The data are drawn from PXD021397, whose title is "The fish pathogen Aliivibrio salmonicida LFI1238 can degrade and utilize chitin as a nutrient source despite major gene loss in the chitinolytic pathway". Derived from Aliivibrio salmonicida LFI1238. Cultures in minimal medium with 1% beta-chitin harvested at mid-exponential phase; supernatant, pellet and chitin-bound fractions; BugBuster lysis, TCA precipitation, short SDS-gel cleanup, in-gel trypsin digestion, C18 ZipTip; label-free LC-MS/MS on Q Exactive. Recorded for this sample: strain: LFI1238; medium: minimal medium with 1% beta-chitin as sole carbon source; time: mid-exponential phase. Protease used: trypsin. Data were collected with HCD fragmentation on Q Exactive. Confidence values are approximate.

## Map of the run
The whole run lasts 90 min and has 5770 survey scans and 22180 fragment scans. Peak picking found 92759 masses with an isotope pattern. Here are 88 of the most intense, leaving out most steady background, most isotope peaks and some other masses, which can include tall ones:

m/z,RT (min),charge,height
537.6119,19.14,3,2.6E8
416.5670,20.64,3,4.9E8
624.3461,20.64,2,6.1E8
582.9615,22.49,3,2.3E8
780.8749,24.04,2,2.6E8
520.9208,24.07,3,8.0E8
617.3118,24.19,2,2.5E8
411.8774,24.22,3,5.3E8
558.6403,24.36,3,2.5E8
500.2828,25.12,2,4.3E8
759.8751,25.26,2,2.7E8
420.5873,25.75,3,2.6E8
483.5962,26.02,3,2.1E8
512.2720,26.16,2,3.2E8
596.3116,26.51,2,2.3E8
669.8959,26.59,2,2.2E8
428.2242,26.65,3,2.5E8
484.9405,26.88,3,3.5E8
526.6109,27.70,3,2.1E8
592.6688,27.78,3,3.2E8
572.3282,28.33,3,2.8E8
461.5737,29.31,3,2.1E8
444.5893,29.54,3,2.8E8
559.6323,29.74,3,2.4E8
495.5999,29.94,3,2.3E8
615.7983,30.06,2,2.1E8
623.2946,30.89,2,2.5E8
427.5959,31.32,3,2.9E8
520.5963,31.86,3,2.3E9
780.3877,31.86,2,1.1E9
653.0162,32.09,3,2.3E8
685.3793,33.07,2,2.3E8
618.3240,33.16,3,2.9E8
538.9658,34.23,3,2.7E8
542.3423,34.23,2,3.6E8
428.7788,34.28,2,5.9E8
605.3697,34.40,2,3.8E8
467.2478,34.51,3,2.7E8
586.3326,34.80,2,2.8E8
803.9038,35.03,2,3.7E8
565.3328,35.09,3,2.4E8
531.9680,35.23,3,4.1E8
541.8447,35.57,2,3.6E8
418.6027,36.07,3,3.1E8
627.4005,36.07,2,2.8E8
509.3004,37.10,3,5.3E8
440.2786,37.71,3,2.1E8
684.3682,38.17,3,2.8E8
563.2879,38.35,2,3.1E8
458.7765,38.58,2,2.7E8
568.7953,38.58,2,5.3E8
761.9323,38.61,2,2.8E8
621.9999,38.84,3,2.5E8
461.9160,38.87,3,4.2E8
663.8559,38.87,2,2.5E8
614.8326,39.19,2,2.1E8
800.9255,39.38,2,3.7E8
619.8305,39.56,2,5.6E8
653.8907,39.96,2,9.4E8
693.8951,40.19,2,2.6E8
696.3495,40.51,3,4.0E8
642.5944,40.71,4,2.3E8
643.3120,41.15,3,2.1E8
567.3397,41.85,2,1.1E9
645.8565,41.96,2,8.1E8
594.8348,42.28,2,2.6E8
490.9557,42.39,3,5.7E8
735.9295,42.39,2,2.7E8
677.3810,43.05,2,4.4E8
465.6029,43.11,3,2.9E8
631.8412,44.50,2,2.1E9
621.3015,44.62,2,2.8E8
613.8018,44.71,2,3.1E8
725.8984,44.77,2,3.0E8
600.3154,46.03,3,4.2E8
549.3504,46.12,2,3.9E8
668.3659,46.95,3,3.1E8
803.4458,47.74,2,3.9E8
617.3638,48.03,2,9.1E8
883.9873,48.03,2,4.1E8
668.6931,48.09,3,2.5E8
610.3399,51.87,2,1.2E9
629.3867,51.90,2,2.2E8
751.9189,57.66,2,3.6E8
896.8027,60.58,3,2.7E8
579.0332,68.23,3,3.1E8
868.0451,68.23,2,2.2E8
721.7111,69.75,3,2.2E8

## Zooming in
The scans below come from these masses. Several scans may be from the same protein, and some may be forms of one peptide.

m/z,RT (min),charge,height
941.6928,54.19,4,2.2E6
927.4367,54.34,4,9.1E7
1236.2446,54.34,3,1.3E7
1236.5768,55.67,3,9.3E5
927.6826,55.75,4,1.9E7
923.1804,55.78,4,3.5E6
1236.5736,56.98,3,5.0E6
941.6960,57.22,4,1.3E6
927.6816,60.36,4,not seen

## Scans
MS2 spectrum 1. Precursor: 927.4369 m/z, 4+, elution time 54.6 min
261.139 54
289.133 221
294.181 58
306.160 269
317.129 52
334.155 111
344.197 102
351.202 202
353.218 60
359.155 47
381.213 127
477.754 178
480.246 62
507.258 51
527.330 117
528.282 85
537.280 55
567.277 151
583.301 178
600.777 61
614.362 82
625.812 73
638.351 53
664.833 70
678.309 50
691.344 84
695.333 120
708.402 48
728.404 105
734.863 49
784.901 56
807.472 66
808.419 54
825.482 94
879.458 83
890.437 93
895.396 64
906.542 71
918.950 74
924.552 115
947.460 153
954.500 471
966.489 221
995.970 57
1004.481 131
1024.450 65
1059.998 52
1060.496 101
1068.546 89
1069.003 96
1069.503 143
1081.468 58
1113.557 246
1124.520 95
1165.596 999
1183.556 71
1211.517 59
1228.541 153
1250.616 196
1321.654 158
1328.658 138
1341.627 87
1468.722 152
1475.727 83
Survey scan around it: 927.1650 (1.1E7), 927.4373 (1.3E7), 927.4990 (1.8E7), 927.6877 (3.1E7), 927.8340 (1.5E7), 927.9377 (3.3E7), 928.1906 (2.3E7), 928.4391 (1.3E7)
Explained peaks:
mz,ion
294.181,y2 +FK
351.202,y3 +G
480.246,y4 +E
567.277,y5 +S
695.333,y6 +Q
808.419,y7 +I
879.458,y8 +A
966.489,y9 +S
1113.557,y10 +F
1250.616,y11 +H
625.812,y11++
1321.654,y12 +A
1468.722,y13 +F
734.863,y13++
890.437,y16++ +PDV
918.950,y17++ +G
947.460,y18++ +G
1004.481,y19++ +N
1069.003,y20++ +E
1183.556,y22++ +TQ
334.155,b2 +WF
1024.450,b8
1081.468,b9 +G
1228.541,b10 +F
1341.627,b11 +I
678.309,y6-NH3
995.970,y19-NH3++
1059.998,y20-H2O++
1060.496,y20-NH3++
1124.520,y21-NH3++
1211.517,b10-NH3
306.160,a2
359.155,TQE internal
1069.503,y20++ iso1
Peptide: WFNEDKGFGFITQENGGPDVFAHFSAIQSEGFK
Confidence: high, 99%
Runners-up: -

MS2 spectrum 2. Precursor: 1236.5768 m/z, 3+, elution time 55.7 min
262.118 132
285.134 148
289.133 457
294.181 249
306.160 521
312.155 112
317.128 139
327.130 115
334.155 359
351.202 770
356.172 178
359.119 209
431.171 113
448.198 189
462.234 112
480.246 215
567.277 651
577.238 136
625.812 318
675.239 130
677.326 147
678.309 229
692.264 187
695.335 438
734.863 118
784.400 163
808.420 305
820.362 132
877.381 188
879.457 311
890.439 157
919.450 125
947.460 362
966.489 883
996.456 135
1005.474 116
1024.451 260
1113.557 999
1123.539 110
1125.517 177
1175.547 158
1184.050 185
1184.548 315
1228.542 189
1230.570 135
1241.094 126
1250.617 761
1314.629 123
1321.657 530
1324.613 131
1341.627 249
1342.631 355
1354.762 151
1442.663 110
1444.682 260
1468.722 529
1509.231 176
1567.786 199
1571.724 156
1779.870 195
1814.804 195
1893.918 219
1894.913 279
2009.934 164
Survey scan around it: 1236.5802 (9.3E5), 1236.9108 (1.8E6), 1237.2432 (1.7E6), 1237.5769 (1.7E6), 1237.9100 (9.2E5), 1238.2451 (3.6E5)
Relative to scan 1, the neutral mass is about 0.99 Da heavier. The peaks in common include that scan's y10, y11, y11++, y12, y13, y13++, y16++ and y18++. Shifted by that mass, divided by the ion's charge: that scan's y22++ to 1184.050.
Explained peaks:
mz,ion
294.181,y2 +FK
351.202,y3 +G
480.246,y4 +E
567.277,y5 +S
695.335,y6 +Q
808.420,y7 +I
879.457,y8 +A
966.489,y9 +S
1113.557,y10 +F
1250.617,y11 +H
625.812,y11++
1321.657,y12 +A
1468.722,y13 +F
734.863,y13++
1567.786,y14 +V
784.400,y14++
1779.870,y16 +PD
890.439,y16++
1893.918,y18 +GG
947.460,y18++
1184.050,y22++
1342.631,y25++ +GFI
1444.682,y27++ +GF
334.155,b2 +WF
448.198,b3 +N
577.238,b4 +E
692.264,b5 +D
820.362,b6 +K
877.381,b7 +G
1024.451,b8 +F
1228.542,b10 +GF
1341.627,b11 +I
1442.663,b12 +T
1814.804,b15 +QEN[Deamidated]
462.234,y4-H2O
677.326,y6-H2O
678.309,y6-NH3
996.456,y19-NH3++
431.171,b3-NH3
675.239,b5-NH3
306.160,a2
1230.570,p-H2O+++
262.118,FN internal
285.134,HF internal
312.155,PDV internal
327.130,N[Deamidated]GGP internal
356.172,FAH internal
359.119,NED internal
1184.548,y22++ iso1
1894.913,y18 iso1
Peptide: WFNEDKGFGFITQEN[Deamidated]GGPDVFAHFSAIQSEGFK
Confidence: high, 98%
Runners-up: -

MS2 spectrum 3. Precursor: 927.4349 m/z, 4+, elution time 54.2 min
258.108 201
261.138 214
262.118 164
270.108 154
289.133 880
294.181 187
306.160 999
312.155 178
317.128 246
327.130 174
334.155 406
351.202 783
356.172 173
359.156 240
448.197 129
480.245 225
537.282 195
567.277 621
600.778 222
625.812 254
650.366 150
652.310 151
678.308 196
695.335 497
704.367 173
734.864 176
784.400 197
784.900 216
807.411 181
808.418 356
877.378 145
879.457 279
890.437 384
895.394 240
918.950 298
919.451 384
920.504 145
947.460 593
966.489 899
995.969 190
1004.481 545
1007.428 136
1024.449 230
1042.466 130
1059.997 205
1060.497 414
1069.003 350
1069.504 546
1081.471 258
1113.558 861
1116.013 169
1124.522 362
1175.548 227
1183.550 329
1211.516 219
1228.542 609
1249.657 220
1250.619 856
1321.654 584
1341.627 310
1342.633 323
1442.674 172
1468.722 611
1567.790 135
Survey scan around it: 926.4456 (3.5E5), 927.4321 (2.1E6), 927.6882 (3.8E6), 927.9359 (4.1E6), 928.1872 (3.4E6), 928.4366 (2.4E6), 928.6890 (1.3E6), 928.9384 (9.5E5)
Same precursor as scan 1 and at about the same time. The peaks in common include that scan's y13, y13++, y16++, y17++, y18++, y19++, y20++ and y22++.
Explained peaks:
mz,ion
294.181,y2 +FK
351.202,y3 +G
480.245,y4 +E
567.277,y5 +S
695.335,y6 +Q
808.418,y7 +I
879.457,y8 +A
966.489,y9 +S
1113.558,y10 +F
1250.619,y11 +H
625.812,y11++
1321.654,y12 +A
1468.722,y13 +F
734.864,y13++
1567.790,y14 +V
784.400,y14++
890.437,y16++ +PD
918.950,y17++ +G
947.460,y18++ +G
1004.481,y19++ +N
1069.003,y20++ +E
1183.550,y22++ +TQ
334.155,b2 +WF
448.197,b3 +N
877.378,b7
1024.449,b8 +F
1081.471,b9 +G
1228.542,b10 +F
1341.627,b11 +I
1442.674,b12 +T
678.308,y6-NH3
995.969,y19-NH3++
1059.997,y20-H2O++
1060.497,y20-NH3++
1124.522,y21-NH3++
1007.428,b8-NH3
1211.516,b10-NH3
306.160,a2
258.108,QE internal
262.118,FN internal
270.108,GPD internal
312.155,PDV internal
327.130,GGPD internal
356.172,FAH internal
359.156,TQE internal
784.900,y14++ iso1
919.451,y17++ iso1
1069.504,y20++ iso1
1342.633,b11 iso1
Peptide: WFNEDKGFGFITQENGGPDVFAHFSAIQSEGFK
Confidence: high, 99%
Runners-up: -

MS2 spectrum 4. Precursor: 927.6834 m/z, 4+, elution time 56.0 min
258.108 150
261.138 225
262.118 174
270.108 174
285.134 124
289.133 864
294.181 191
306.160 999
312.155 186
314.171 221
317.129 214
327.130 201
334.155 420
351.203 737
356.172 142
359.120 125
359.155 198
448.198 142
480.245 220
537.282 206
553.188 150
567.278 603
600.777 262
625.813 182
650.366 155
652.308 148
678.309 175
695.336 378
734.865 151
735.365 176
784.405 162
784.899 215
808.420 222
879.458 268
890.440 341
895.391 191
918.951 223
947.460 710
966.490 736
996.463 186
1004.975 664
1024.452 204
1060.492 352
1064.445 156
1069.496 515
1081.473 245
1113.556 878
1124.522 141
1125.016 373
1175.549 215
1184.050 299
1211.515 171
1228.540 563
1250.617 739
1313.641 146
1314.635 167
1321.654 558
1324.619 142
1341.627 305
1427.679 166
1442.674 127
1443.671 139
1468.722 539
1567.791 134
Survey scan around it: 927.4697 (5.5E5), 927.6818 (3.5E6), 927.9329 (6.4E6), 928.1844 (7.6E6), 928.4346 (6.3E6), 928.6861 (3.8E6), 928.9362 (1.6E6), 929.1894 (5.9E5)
Same neutral mass as scan 2, at another charge and at about the same time. Recurring here: scan 2's y12, y13, y13++, y14, y14++, y16++, y18++ and y22++.
Explained peaks:
mz,ion
294.181,y2 +FK
351.203,y3 +G
480.245,y4 +E
567.278,y5 +S
695.336,y6 +Q
808.420,y7 +I
879.458,y8 +A
966.490,y9 +S
1113.556,y10 +F
1250.617,y11 +H
625.813,y11++
1321.654,y12 +A
1468.722,y13 +F
734.865,y13++
1567.791,y14 +V
784.405,y14++
890.440,y16++ +PD
918.951,y17++ +G
947.460,y18++ +G
1004.975,y19++ +N[Deamidated]
1069.496,y20++ +E
1184.050,y22++ +TQ
334.155,b2 +WF
448.198,b3 +N
1024.452,b8
1081.473,b9 +G
1228.540,b10 +F
1341.627,b11 +I
1442.674,b12 +T
678.309,y6-NH3
996.463,y19-NH3++
1060.492,y20-H2O++
1124.522,y21-H2O++
1125.016,y21-NH3++
1064.445,b9-NH3
1211.515,b10-NH3
306.160,a2
258.108,QE internal
262.118,FN internal
270.108,GPD internal
285.134,HF internal
312.155,PDV internal
327.130,N[Deamidated]GGP internal
356.172,FAH internal
359.120,NED internal
359.155,TQE internal
735.365,y13++ iso1
1443.671,b12 iso1
Peptide: WFNEDKGFGFITQEN[Deamidated]GGPDVFAHFSAIQSEGFK
Confidence: high, 99%
Runners-up: -

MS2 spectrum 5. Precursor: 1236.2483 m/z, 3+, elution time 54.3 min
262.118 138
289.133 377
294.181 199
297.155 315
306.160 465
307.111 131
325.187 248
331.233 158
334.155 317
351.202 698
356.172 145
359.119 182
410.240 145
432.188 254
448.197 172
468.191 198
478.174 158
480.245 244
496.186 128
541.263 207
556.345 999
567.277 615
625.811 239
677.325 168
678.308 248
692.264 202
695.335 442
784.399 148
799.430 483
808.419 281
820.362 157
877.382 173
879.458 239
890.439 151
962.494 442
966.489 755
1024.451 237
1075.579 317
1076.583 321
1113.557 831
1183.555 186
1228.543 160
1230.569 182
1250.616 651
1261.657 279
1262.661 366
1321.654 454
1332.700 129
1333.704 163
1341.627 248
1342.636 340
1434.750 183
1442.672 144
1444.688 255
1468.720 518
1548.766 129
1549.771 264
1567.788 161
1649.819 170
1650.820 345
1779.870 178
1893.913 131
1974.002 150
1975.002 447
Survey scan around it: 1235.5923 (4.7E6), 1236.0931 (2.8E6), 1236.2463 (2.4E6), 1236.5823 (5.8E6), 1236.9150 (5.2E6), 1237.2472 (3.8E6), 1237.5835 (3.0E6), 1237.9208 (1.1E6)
The same neutral mass as scan 1, at another charge and at about the same time. The peaks in common include scan 1's y9, y10, y11, y11++, y12, y13, y16++ and y22++.
Explained peaks:
mz,ion
294.181,y2 +FK
351.202,y3 +G
480.245,y4 +E
567.277,y5 +S
695.335,y6 +Q
808.419,y7 +I
879.458,y8 +A
966.489,y9 +S
1113.557,y10 +F
1250.616,y11 +H
625.811,y11++
1321.654,y12 +A
1468.720,y13 +F
1567.788,y14 +V
784.399,y14++
1779.870,y16 +PD
890.439,y16++
1893.913,y18 +GG
1183.555,y22++
334.155,b2 +WF
448.197,b3 +N
692.264,b5 +ED
820.362,b6 +K
877.382,b7 +G
1024.451,b8 +F
1228.543,b10 +GF
1341.627,b11 +I
1442.672,b12 +T
677.325,y6-H2O
678.308,y6-NH3
1549.771,y14-H2O
306.160,a2
1230.569,p-NH3+++
262.118,FN internal
356.172,FAH internal
359.119,NED internal
1342.636,b11 iso1
Peptide: WFNEDKGFGFITQENGGPDVFAHFSAIQSEGFK
Confidence: high, 99%
Runners-up: -

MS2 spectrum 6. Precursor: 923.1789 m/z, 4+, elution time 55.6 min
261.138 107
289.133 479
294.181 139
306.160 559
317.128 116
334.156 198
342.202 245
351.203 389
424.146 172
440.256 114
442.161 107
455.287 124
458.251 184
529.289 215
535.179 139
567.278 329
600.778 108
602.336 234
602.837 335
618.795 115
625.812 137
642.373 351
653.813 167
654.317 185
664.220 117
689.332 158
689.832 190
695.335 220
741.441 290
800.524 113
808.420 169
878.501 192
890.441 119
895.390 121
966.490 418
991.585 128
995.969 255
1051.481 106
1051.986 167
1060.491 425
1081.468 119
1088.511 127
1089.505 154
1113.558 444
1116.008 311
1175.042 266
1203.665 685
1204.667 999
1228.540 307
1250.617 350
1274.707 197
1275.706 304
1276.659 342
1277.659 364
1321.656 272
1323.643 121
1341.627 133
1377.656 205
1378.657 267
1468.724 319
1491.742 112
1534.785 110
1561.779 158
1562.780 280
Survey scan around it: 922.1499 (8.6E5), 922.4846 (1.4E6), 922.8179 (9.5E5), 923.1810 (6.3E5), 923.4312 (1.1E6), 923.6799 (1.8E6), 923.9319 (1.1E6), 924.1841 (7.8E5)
Compared with scan 3, the neutral mass is about 17.02 Da lighter. The peaks in common include scan 3's y7, y9, y10, y11, y11++, y12, y13 and y16++. Moved by the same mass, divided by the ion's charge: that scan's y19++ to 995.969, y20++ to 1060.491, y22++ to 1175.042.
Explained peaks:
mz,ion
294.181,y2 +FK
351.203,y3 +G
567.278,y5 +SE
695.335,y6 +Q
808.420,y7 +I
966.490,y9 +SA
1113.558,y10 +F
1250.617,y11 +H
625.812,y11++
1321.656,y12 +A
1468.724,y13 +F
890.441,y16++ +PDV
995.969,y19++ +N[Ammonia-loss]GG
1060.491,y20++ +E
1175.042,y22++ +TQ
334.156,b2 +WF
1081.468,b9
1228.540,b10 +F
1341.627,b11 +I
1051.481,y20-H2O++
1051.986,y20-NH3++
1116.008,y21-NH3++
306.160,a2
Peptide: WFNEDKGFGFITQEN[Ammonia-loss]GGPDVFAHFSAIQSEGFK
Confidence: medium, 70%
Runners-up: -

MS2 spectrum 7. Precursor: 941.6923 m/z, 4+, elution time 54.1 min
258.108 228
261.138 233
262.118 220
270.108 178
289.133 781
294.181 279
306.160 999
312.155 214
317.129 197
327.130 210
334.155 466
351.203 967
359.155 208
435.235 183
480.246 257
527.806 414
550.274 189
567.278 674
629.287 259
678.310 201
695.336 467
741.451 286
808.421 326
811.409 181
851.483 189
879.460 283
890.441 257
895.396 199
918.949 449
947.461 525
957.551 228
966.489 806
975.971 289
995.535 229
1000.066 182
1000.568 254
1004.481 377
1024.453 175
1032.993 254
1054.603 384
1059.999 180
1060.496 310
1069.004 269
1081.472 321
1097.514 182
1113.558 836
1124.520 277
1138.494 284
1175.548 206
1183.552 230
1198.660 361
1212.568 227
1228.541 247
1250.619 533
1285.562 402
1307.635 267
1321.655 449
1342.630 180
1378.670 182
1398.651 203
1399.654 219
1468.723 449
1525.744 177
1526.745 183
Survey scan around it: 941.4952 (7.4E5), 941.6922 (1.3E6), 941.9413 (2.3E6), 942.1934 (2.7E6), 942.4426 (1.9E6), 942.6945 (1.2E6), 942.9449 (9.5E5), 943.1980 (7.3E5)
Relative to scan 5, the neutral mass is about 57.02 Da heavier. Recurring here: that scan's y8, y9, y10, y11, y12, y13, y16++ and y22++. Moved by the same mass: scan 5's b8 to 1081.472, b10 to 1285.562, b11 to 1398.651.
Explained peaks:
mz,ion
294.181,y2 +FK
351.203,y3 +G
480.246,y4 +E
567.278,y5 +S
695.336,y6 +Q
808.421,y7 +I
879.460,y8 +A
966.489,y9 +S
1113.558,y10 +F
1250.619,y11 +H
1321.655,y12 +A
1468.723,y13 +F
890.441,y16++ +PDV
918.949,y17++ +G
947.461,y18++ +G
1004.481,y19++ +N
1069.004,y20++ +E
1183.552,y22++ +TQ
334.155,b2 +WF
1081.472,b8
1138.494,b9 +G
1285.562,b10 +F
1398.651,b11 +I
678.310,y6-NH3
1059.999,y20-H2O++
1060.496,y20-NH3++
1124.520,y21-NH3++
306.160,a2
258.108,QE internal
262.118,FN internal
270.108,GPD internal
312.155,PDV internal
327.130,GGPD internal
359.155,TQE internal
1399.654,b11 iso1
Peptide: WFNEDK[Carbamidomethyl]GFGFITQENGGPDVFAHFSAIQSEGFK
Confidence: low, 55%
Runners-up: WFNE[Carbamidomethyl]DKGFGFITQENGGPDVFAHFSAIQSEGFK [very low, 10%]; WFNED[Carbamidomethyl]KGFGFITQENGGPDVFAHFSAIQSEGFK [very low, 5%]

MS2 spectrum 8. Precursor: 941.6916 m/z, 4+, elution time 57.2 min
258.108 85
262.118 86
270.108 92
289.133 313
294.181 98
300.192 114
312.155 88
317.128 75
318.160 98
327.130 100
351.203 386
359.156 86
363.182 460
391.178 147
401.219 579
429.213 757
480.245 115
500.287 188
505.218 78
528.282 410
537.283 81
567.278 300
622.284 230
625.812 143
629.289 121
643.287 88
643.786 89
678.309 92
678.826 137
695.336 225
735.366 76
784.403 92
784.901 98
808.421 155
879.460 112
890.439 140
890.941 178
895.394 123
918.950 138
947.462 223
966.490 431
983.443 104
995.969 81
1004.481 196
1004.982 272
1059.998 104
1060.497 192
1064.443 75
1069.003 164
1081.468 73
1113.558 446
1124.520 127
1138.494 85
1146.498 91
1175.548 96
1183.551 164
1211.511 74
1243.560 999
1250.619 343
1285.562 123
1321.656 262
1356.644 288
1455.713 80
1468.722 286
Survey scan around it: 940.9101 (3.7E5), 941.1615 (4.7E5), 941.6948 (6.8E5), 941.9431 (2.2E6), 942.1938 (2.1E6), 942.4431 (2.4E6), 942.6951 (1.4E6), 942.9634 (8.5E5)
Relative to scan 5, this peptide measures about 57.01 Da heavier. Shared peaks include that scan's y10, y11, y11++, y12, y13, y14++, y16++ and y22++. Shifted by that mass: scan 5's b2 to 391.178, b3 to 505.218, b8 to 1081.468, b10 to 1285.562.
Explained peaks:
mz,ion
294.181,y2 +FK
351.203,y3 +G
480.245,y4 +E
567.278,y5 +S
695.336,y6 +Q
808.421,y7 +I
879.460,y8 +A
966.490,y9 +S
1113.558,y10 +F
1250.619,y11 +H
625.812,y11++
1321.656,y12 +A
1468.722,y13 +F
784.403,y14++ +V
890.439,y16++ +PD
918.950,y17++ +G
947.462,y18++ +G
1004.481,y19++ +N
1069.003,y20++ +E
1183.551,y22++ +TQ
391.178,b2 +[Carbamidomethyl]-WF
505.218,b3 +N
1081.468,b8
1138.494,b9 +G
1285.562,b10 +F
643.287,b10++
678.309,y6-NH3
995.969,y19-NH3++
1059.998,y20-H2O++
1060.497,y20-NH3++
1124.520,y21-NH3++
1064.443,b8-NH3
363.182,a2
258.108,QE internal
262.118,FN internal
270.108,GPD internal
312.155,PDV internal
327.130,GGPD internal
359.156,TQE internal
643.786,b10++ iso1
784.901,y14++ iso1
890.941,y16++ iso1
1004.982,y19++ iso1
Peptide: [Carbamidomethyl]-WFNEDKGFGFITQENGGPDVFAHFSAIQSEGFK
Confidence: medium, 65%
Runners-up: -

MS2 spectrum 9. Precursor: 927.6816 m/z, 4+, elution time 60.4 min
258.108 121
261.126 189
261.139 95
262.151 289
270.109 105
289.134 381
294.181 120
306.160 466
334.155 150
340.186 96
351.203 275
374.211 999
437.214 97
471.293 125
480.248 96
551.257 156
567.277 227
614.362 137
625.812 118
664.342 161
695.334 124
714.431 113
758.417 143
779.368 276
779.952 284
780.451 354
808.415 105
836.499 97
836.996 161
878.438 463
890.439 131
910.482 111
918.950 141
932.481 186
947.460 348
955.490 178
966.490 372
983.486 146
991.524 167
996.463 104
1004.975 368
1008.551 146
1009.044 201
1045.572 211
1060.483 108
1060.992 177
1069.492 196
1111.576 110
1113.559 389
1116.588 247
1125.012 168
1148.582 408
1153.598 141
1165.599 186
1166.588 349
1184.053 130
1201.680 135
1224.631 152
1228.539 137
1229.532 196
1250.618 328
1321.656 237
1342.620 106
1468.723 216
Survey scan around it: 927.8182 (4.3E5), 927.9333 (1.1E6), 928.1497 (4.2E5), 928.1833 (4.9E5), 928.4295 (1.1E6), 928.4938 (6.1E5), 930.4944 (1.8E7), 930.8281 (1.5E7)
Same precursor as scan 4, but 4 min later. Shared peaks include scan 4's y12, y13, y16++, y17++, y18++, y19++, y20++ and y22++.
Explained peaks:
mz,ion
294.181,y2 +FK
351.203,y3 +G
480.248,y4 +E
567.277,y5 +S
695.334,y6 +Q
808.415,y7 +I
966.490,y9 +SA
1113.559,y10 +F
1250.618,y11 +H
625.812,y11++
1321.656,y12 +A
1468.723,y13 +F
890.439,y16++ +PDV
918.950,y17++ +G
947.460,y18++ +G
1004.975,y19++ +N[Deamidated]
1069.492,y20++ +E
1184.053,y22++ +TQ
334.155,b2 +WF
1228.539,b10
996.463,y19-NH3++
1060.483,y20-H2O++
1125.012,y21-NH3++
306.160,a2
258.108,QE internal
270.109,GPD internal
1060.992,y20-H2O++ iso1
1229.532,b10 iso1
Peptide: WFNEDKGFGFITQEN[Deamidated]GGPDVFAHFSAIQSEGFK
Confidence: high, 98%
Runners-up: -

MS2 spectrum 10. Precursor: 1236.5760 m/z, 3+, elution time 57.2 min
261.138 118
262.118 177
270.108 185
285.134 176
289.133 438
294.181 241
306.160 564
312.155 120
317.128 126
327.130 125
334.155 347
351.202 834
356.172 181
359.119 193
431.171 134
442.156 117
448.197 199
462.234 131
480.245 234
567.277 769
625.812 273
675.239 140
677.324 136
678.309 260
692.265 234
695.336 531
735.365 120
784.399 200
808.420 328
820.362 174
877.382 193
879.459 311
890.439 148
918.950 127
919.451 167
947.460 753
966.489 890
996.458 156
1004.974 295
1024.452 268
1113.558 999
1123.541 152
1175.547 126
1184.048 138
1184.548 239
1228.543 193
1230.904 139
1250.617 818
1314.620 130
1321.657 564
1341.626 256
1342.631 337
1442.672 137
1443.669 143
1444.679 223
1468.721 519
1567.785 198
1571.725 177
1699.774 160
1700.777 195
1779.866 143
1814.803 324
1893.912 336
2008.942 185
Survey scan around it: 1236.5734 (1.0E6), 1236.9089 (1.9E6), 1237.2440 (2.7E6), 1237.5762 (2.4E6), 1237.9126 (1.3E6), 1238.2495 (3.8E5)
Same neutral mass as scan 4, at another charge. Recurring here: that scan's y13, y14, y14++, y16++, y17++, y18++, y19++ and y22++.
Explained peaks:
mz,ion
294.181,y2 +FK
351.202,y3 +G
480.245,y4 +E
567.277,y5 +S
695.336,y6 +Q
808.420,y7 +I
879.459,y8 +A
966.489,y9 +S
1113.558,y10 +F
1250.617,y11 +H
625.812,y11++
1321.657,y12 +A
1468.721,y13 +F
1567.785,y14 +V
784.399,y14++
1779.866,y16 +PD
890.439,y16++
918.950,y17++ +G
1893.912,y18 +G
947.460,y18++
2008.942,y19 +N[Deamidated]
1004.974,y19++
1184.048,y22++ +TQE
1342.631,y25++ +GFI
1444.679,y27++ +GF
334.155,b2 +WF
448.197,b3 +N
692.265,b5 +ED
820.362,b6 +K
877.382,b7 +G
1024.452,b8 +F
1228.543,b10 +GF
1341.626,b11 +I
1442.672,b12 +T
1699.774,b14 +QE
1814.803,b15 +N[Deamidated]
462.234,y4-H2O
677.324,y6-H2O
678.309,y6-NH3
996.458,y19-NH3++
431.171,b3-NH3
675.239,b5-NH3
306.160,a2
1230.904,p-NH3+++
262.118,FN internal
270.108,GPD internal
285.134,HF internal
312.155,PDV internal
327.130,N[Deamidated]GGP internal
356.172,FAH internal
359.119,NED internal
919.451,y17++ iso1
1184.548,y22++ iso1
1443.669,b12 iso1
1700.777,b14 iso1
Peptide: WFNEDKGFGFITQEN[Deamidated]GGPDVFAHFSAIQSEGFK
Confidence: high, 99%
Runners-up: -

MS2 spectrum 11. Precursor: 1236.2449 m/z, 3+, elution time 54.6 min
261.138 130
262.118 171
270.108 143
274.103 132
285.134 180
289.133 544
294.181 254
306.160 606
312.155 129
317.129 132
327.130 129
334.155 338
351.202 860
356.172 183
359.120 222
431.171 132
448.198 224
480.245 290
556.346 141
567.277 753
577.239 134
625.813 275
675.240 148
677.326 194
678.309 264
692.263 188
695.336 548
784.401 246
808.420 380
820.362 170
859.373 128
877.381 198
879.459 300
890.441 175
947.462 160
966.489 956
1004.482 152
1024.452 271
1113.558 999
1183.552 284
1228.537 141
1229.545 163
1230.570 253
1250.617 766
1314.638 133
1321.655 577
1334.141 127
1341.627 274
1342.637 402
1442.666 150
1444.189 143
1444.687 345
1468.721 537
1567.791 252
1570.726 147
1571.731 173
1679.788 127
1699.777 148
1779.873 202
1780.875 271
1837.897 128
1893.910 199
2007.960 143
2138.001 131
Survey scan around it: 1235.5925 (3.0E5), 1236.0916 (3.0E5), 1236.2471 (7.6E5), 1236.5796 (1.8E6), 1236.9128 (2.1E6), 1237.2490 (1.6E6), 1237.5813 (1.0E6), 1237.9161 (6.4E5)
The same neutral mass as scan 3, at another charge and at about the same time. The peaks in common include scan 3's y12, y13, y14, y14++, y16++, y18++, y19++ and y22++.
Explained peaks:
mz,ion
294.181,y2 +FK
351.202,y3 +G
480.245,y4 +E
567.277,y5 +S
695.336,y6 +Q
808.420,y7 +I
879.459,y8 +A
966.489,y9 +S
1113.558,y10 +F
1250.617,y11 +H
625.813,y11++
1321.655,y12 +A
1468.721,y13 +F
1567.791,y14 +V
784.401,y14++
1779.873,y16 +PD
890.441,y16++
1893.910,y18 +GG
947.462,y18++
2007.960,y19 +N
1004.482,y19++
1183.552,y22++ +TQE
1444.189,y27++
334.155,b2 +WF
448.198,b3 +N
577.239,b4 +E
692.263,b5 +D
820.362,b6 +K
877.381,b7 +G
1024.452,b8 +F
1228.537,b10 +GF
1341.627,b11 +I
1442.666,b12 +T
1570.726,b13 +Q
1699.777,b14 +E
677.326,y6-H2O
678.309,y6-NH3
431.171,b3-NH3
675.240,b5-NH3
859.373,b7-H2O
306.160,a2
1230.570,p-NH3+++
262.118,FN internal
270.108,GPD internal
274.103,SEG internal
285.134,HF internal
312.155,PDV internal
327.130,GGPD internal
356.172,FAH internal
359.120,NED internal
1229.545,b10 iso1
1342.637,b11 iso1
1444.687,y27++ iso1
1571.731,b13 iso1
1780.875,y16 iso1
Peptide: WFNEDKGFGFITQENGGPDVFAHFSAIQSEGFK
Confidence: high, 99%
Runners-up: -

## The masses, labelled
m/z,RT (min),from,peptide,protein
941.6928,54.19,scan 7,WFNEDK[Carbamidomethyl]GFGFITQENGGPDVFAHFSAIQSEGFK (uncertain),"Cold shock-like protein (B6ERN5), if the peptide is right"
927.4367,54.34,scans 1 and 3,WFNEDKGFGFITQENGGPDVFAHFSAIQSEGFK,Cold shock-like protein (B6ERN5)
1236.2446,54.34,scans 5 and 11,WFNEDKGFGFITQENGGPDVFAHFSAIQSEGFK,Cold shock-like protein (B6ERN5)
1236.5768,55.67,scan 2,WFNEDKGFGFITQEN[Deamidated]GGPDVFAHFSAIQSEGFK,Cold shock-like protein (B6ERN5)
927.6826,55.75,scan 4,WFNEDKGFGFITQEN[Deamidated]GGPDVFAHFSAIQSEGFK,Cold shock-like protein (B6ERN5)
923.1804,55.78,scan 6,WFNEDKGFGFITQEN[Ammonia-loss]GGPDVFAHFSAIQSEGFK (uncertain),"Cold shock-like protein (B6ERN5), if the peptide is right"
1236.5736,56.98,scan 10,WFNEDKGFGFITQEN[Deamidated]GGPDVFAHFSAIQSEGFK,Cold shock-like protein (B6ERN5)
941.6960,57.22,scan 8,[Carbamidomethyl]-WFNEDKGFGFITQENGGPDVFAHFSAIQSEGFK (uncertain),"Cold shock-like protein (B6ERN5), if the peptide is right"
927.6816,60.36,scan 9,WFNEDKGFGFITQEN[Deamidated]GGPDVFAHFSAIQSEGFK,Cold shock-like protein (B6ERN5)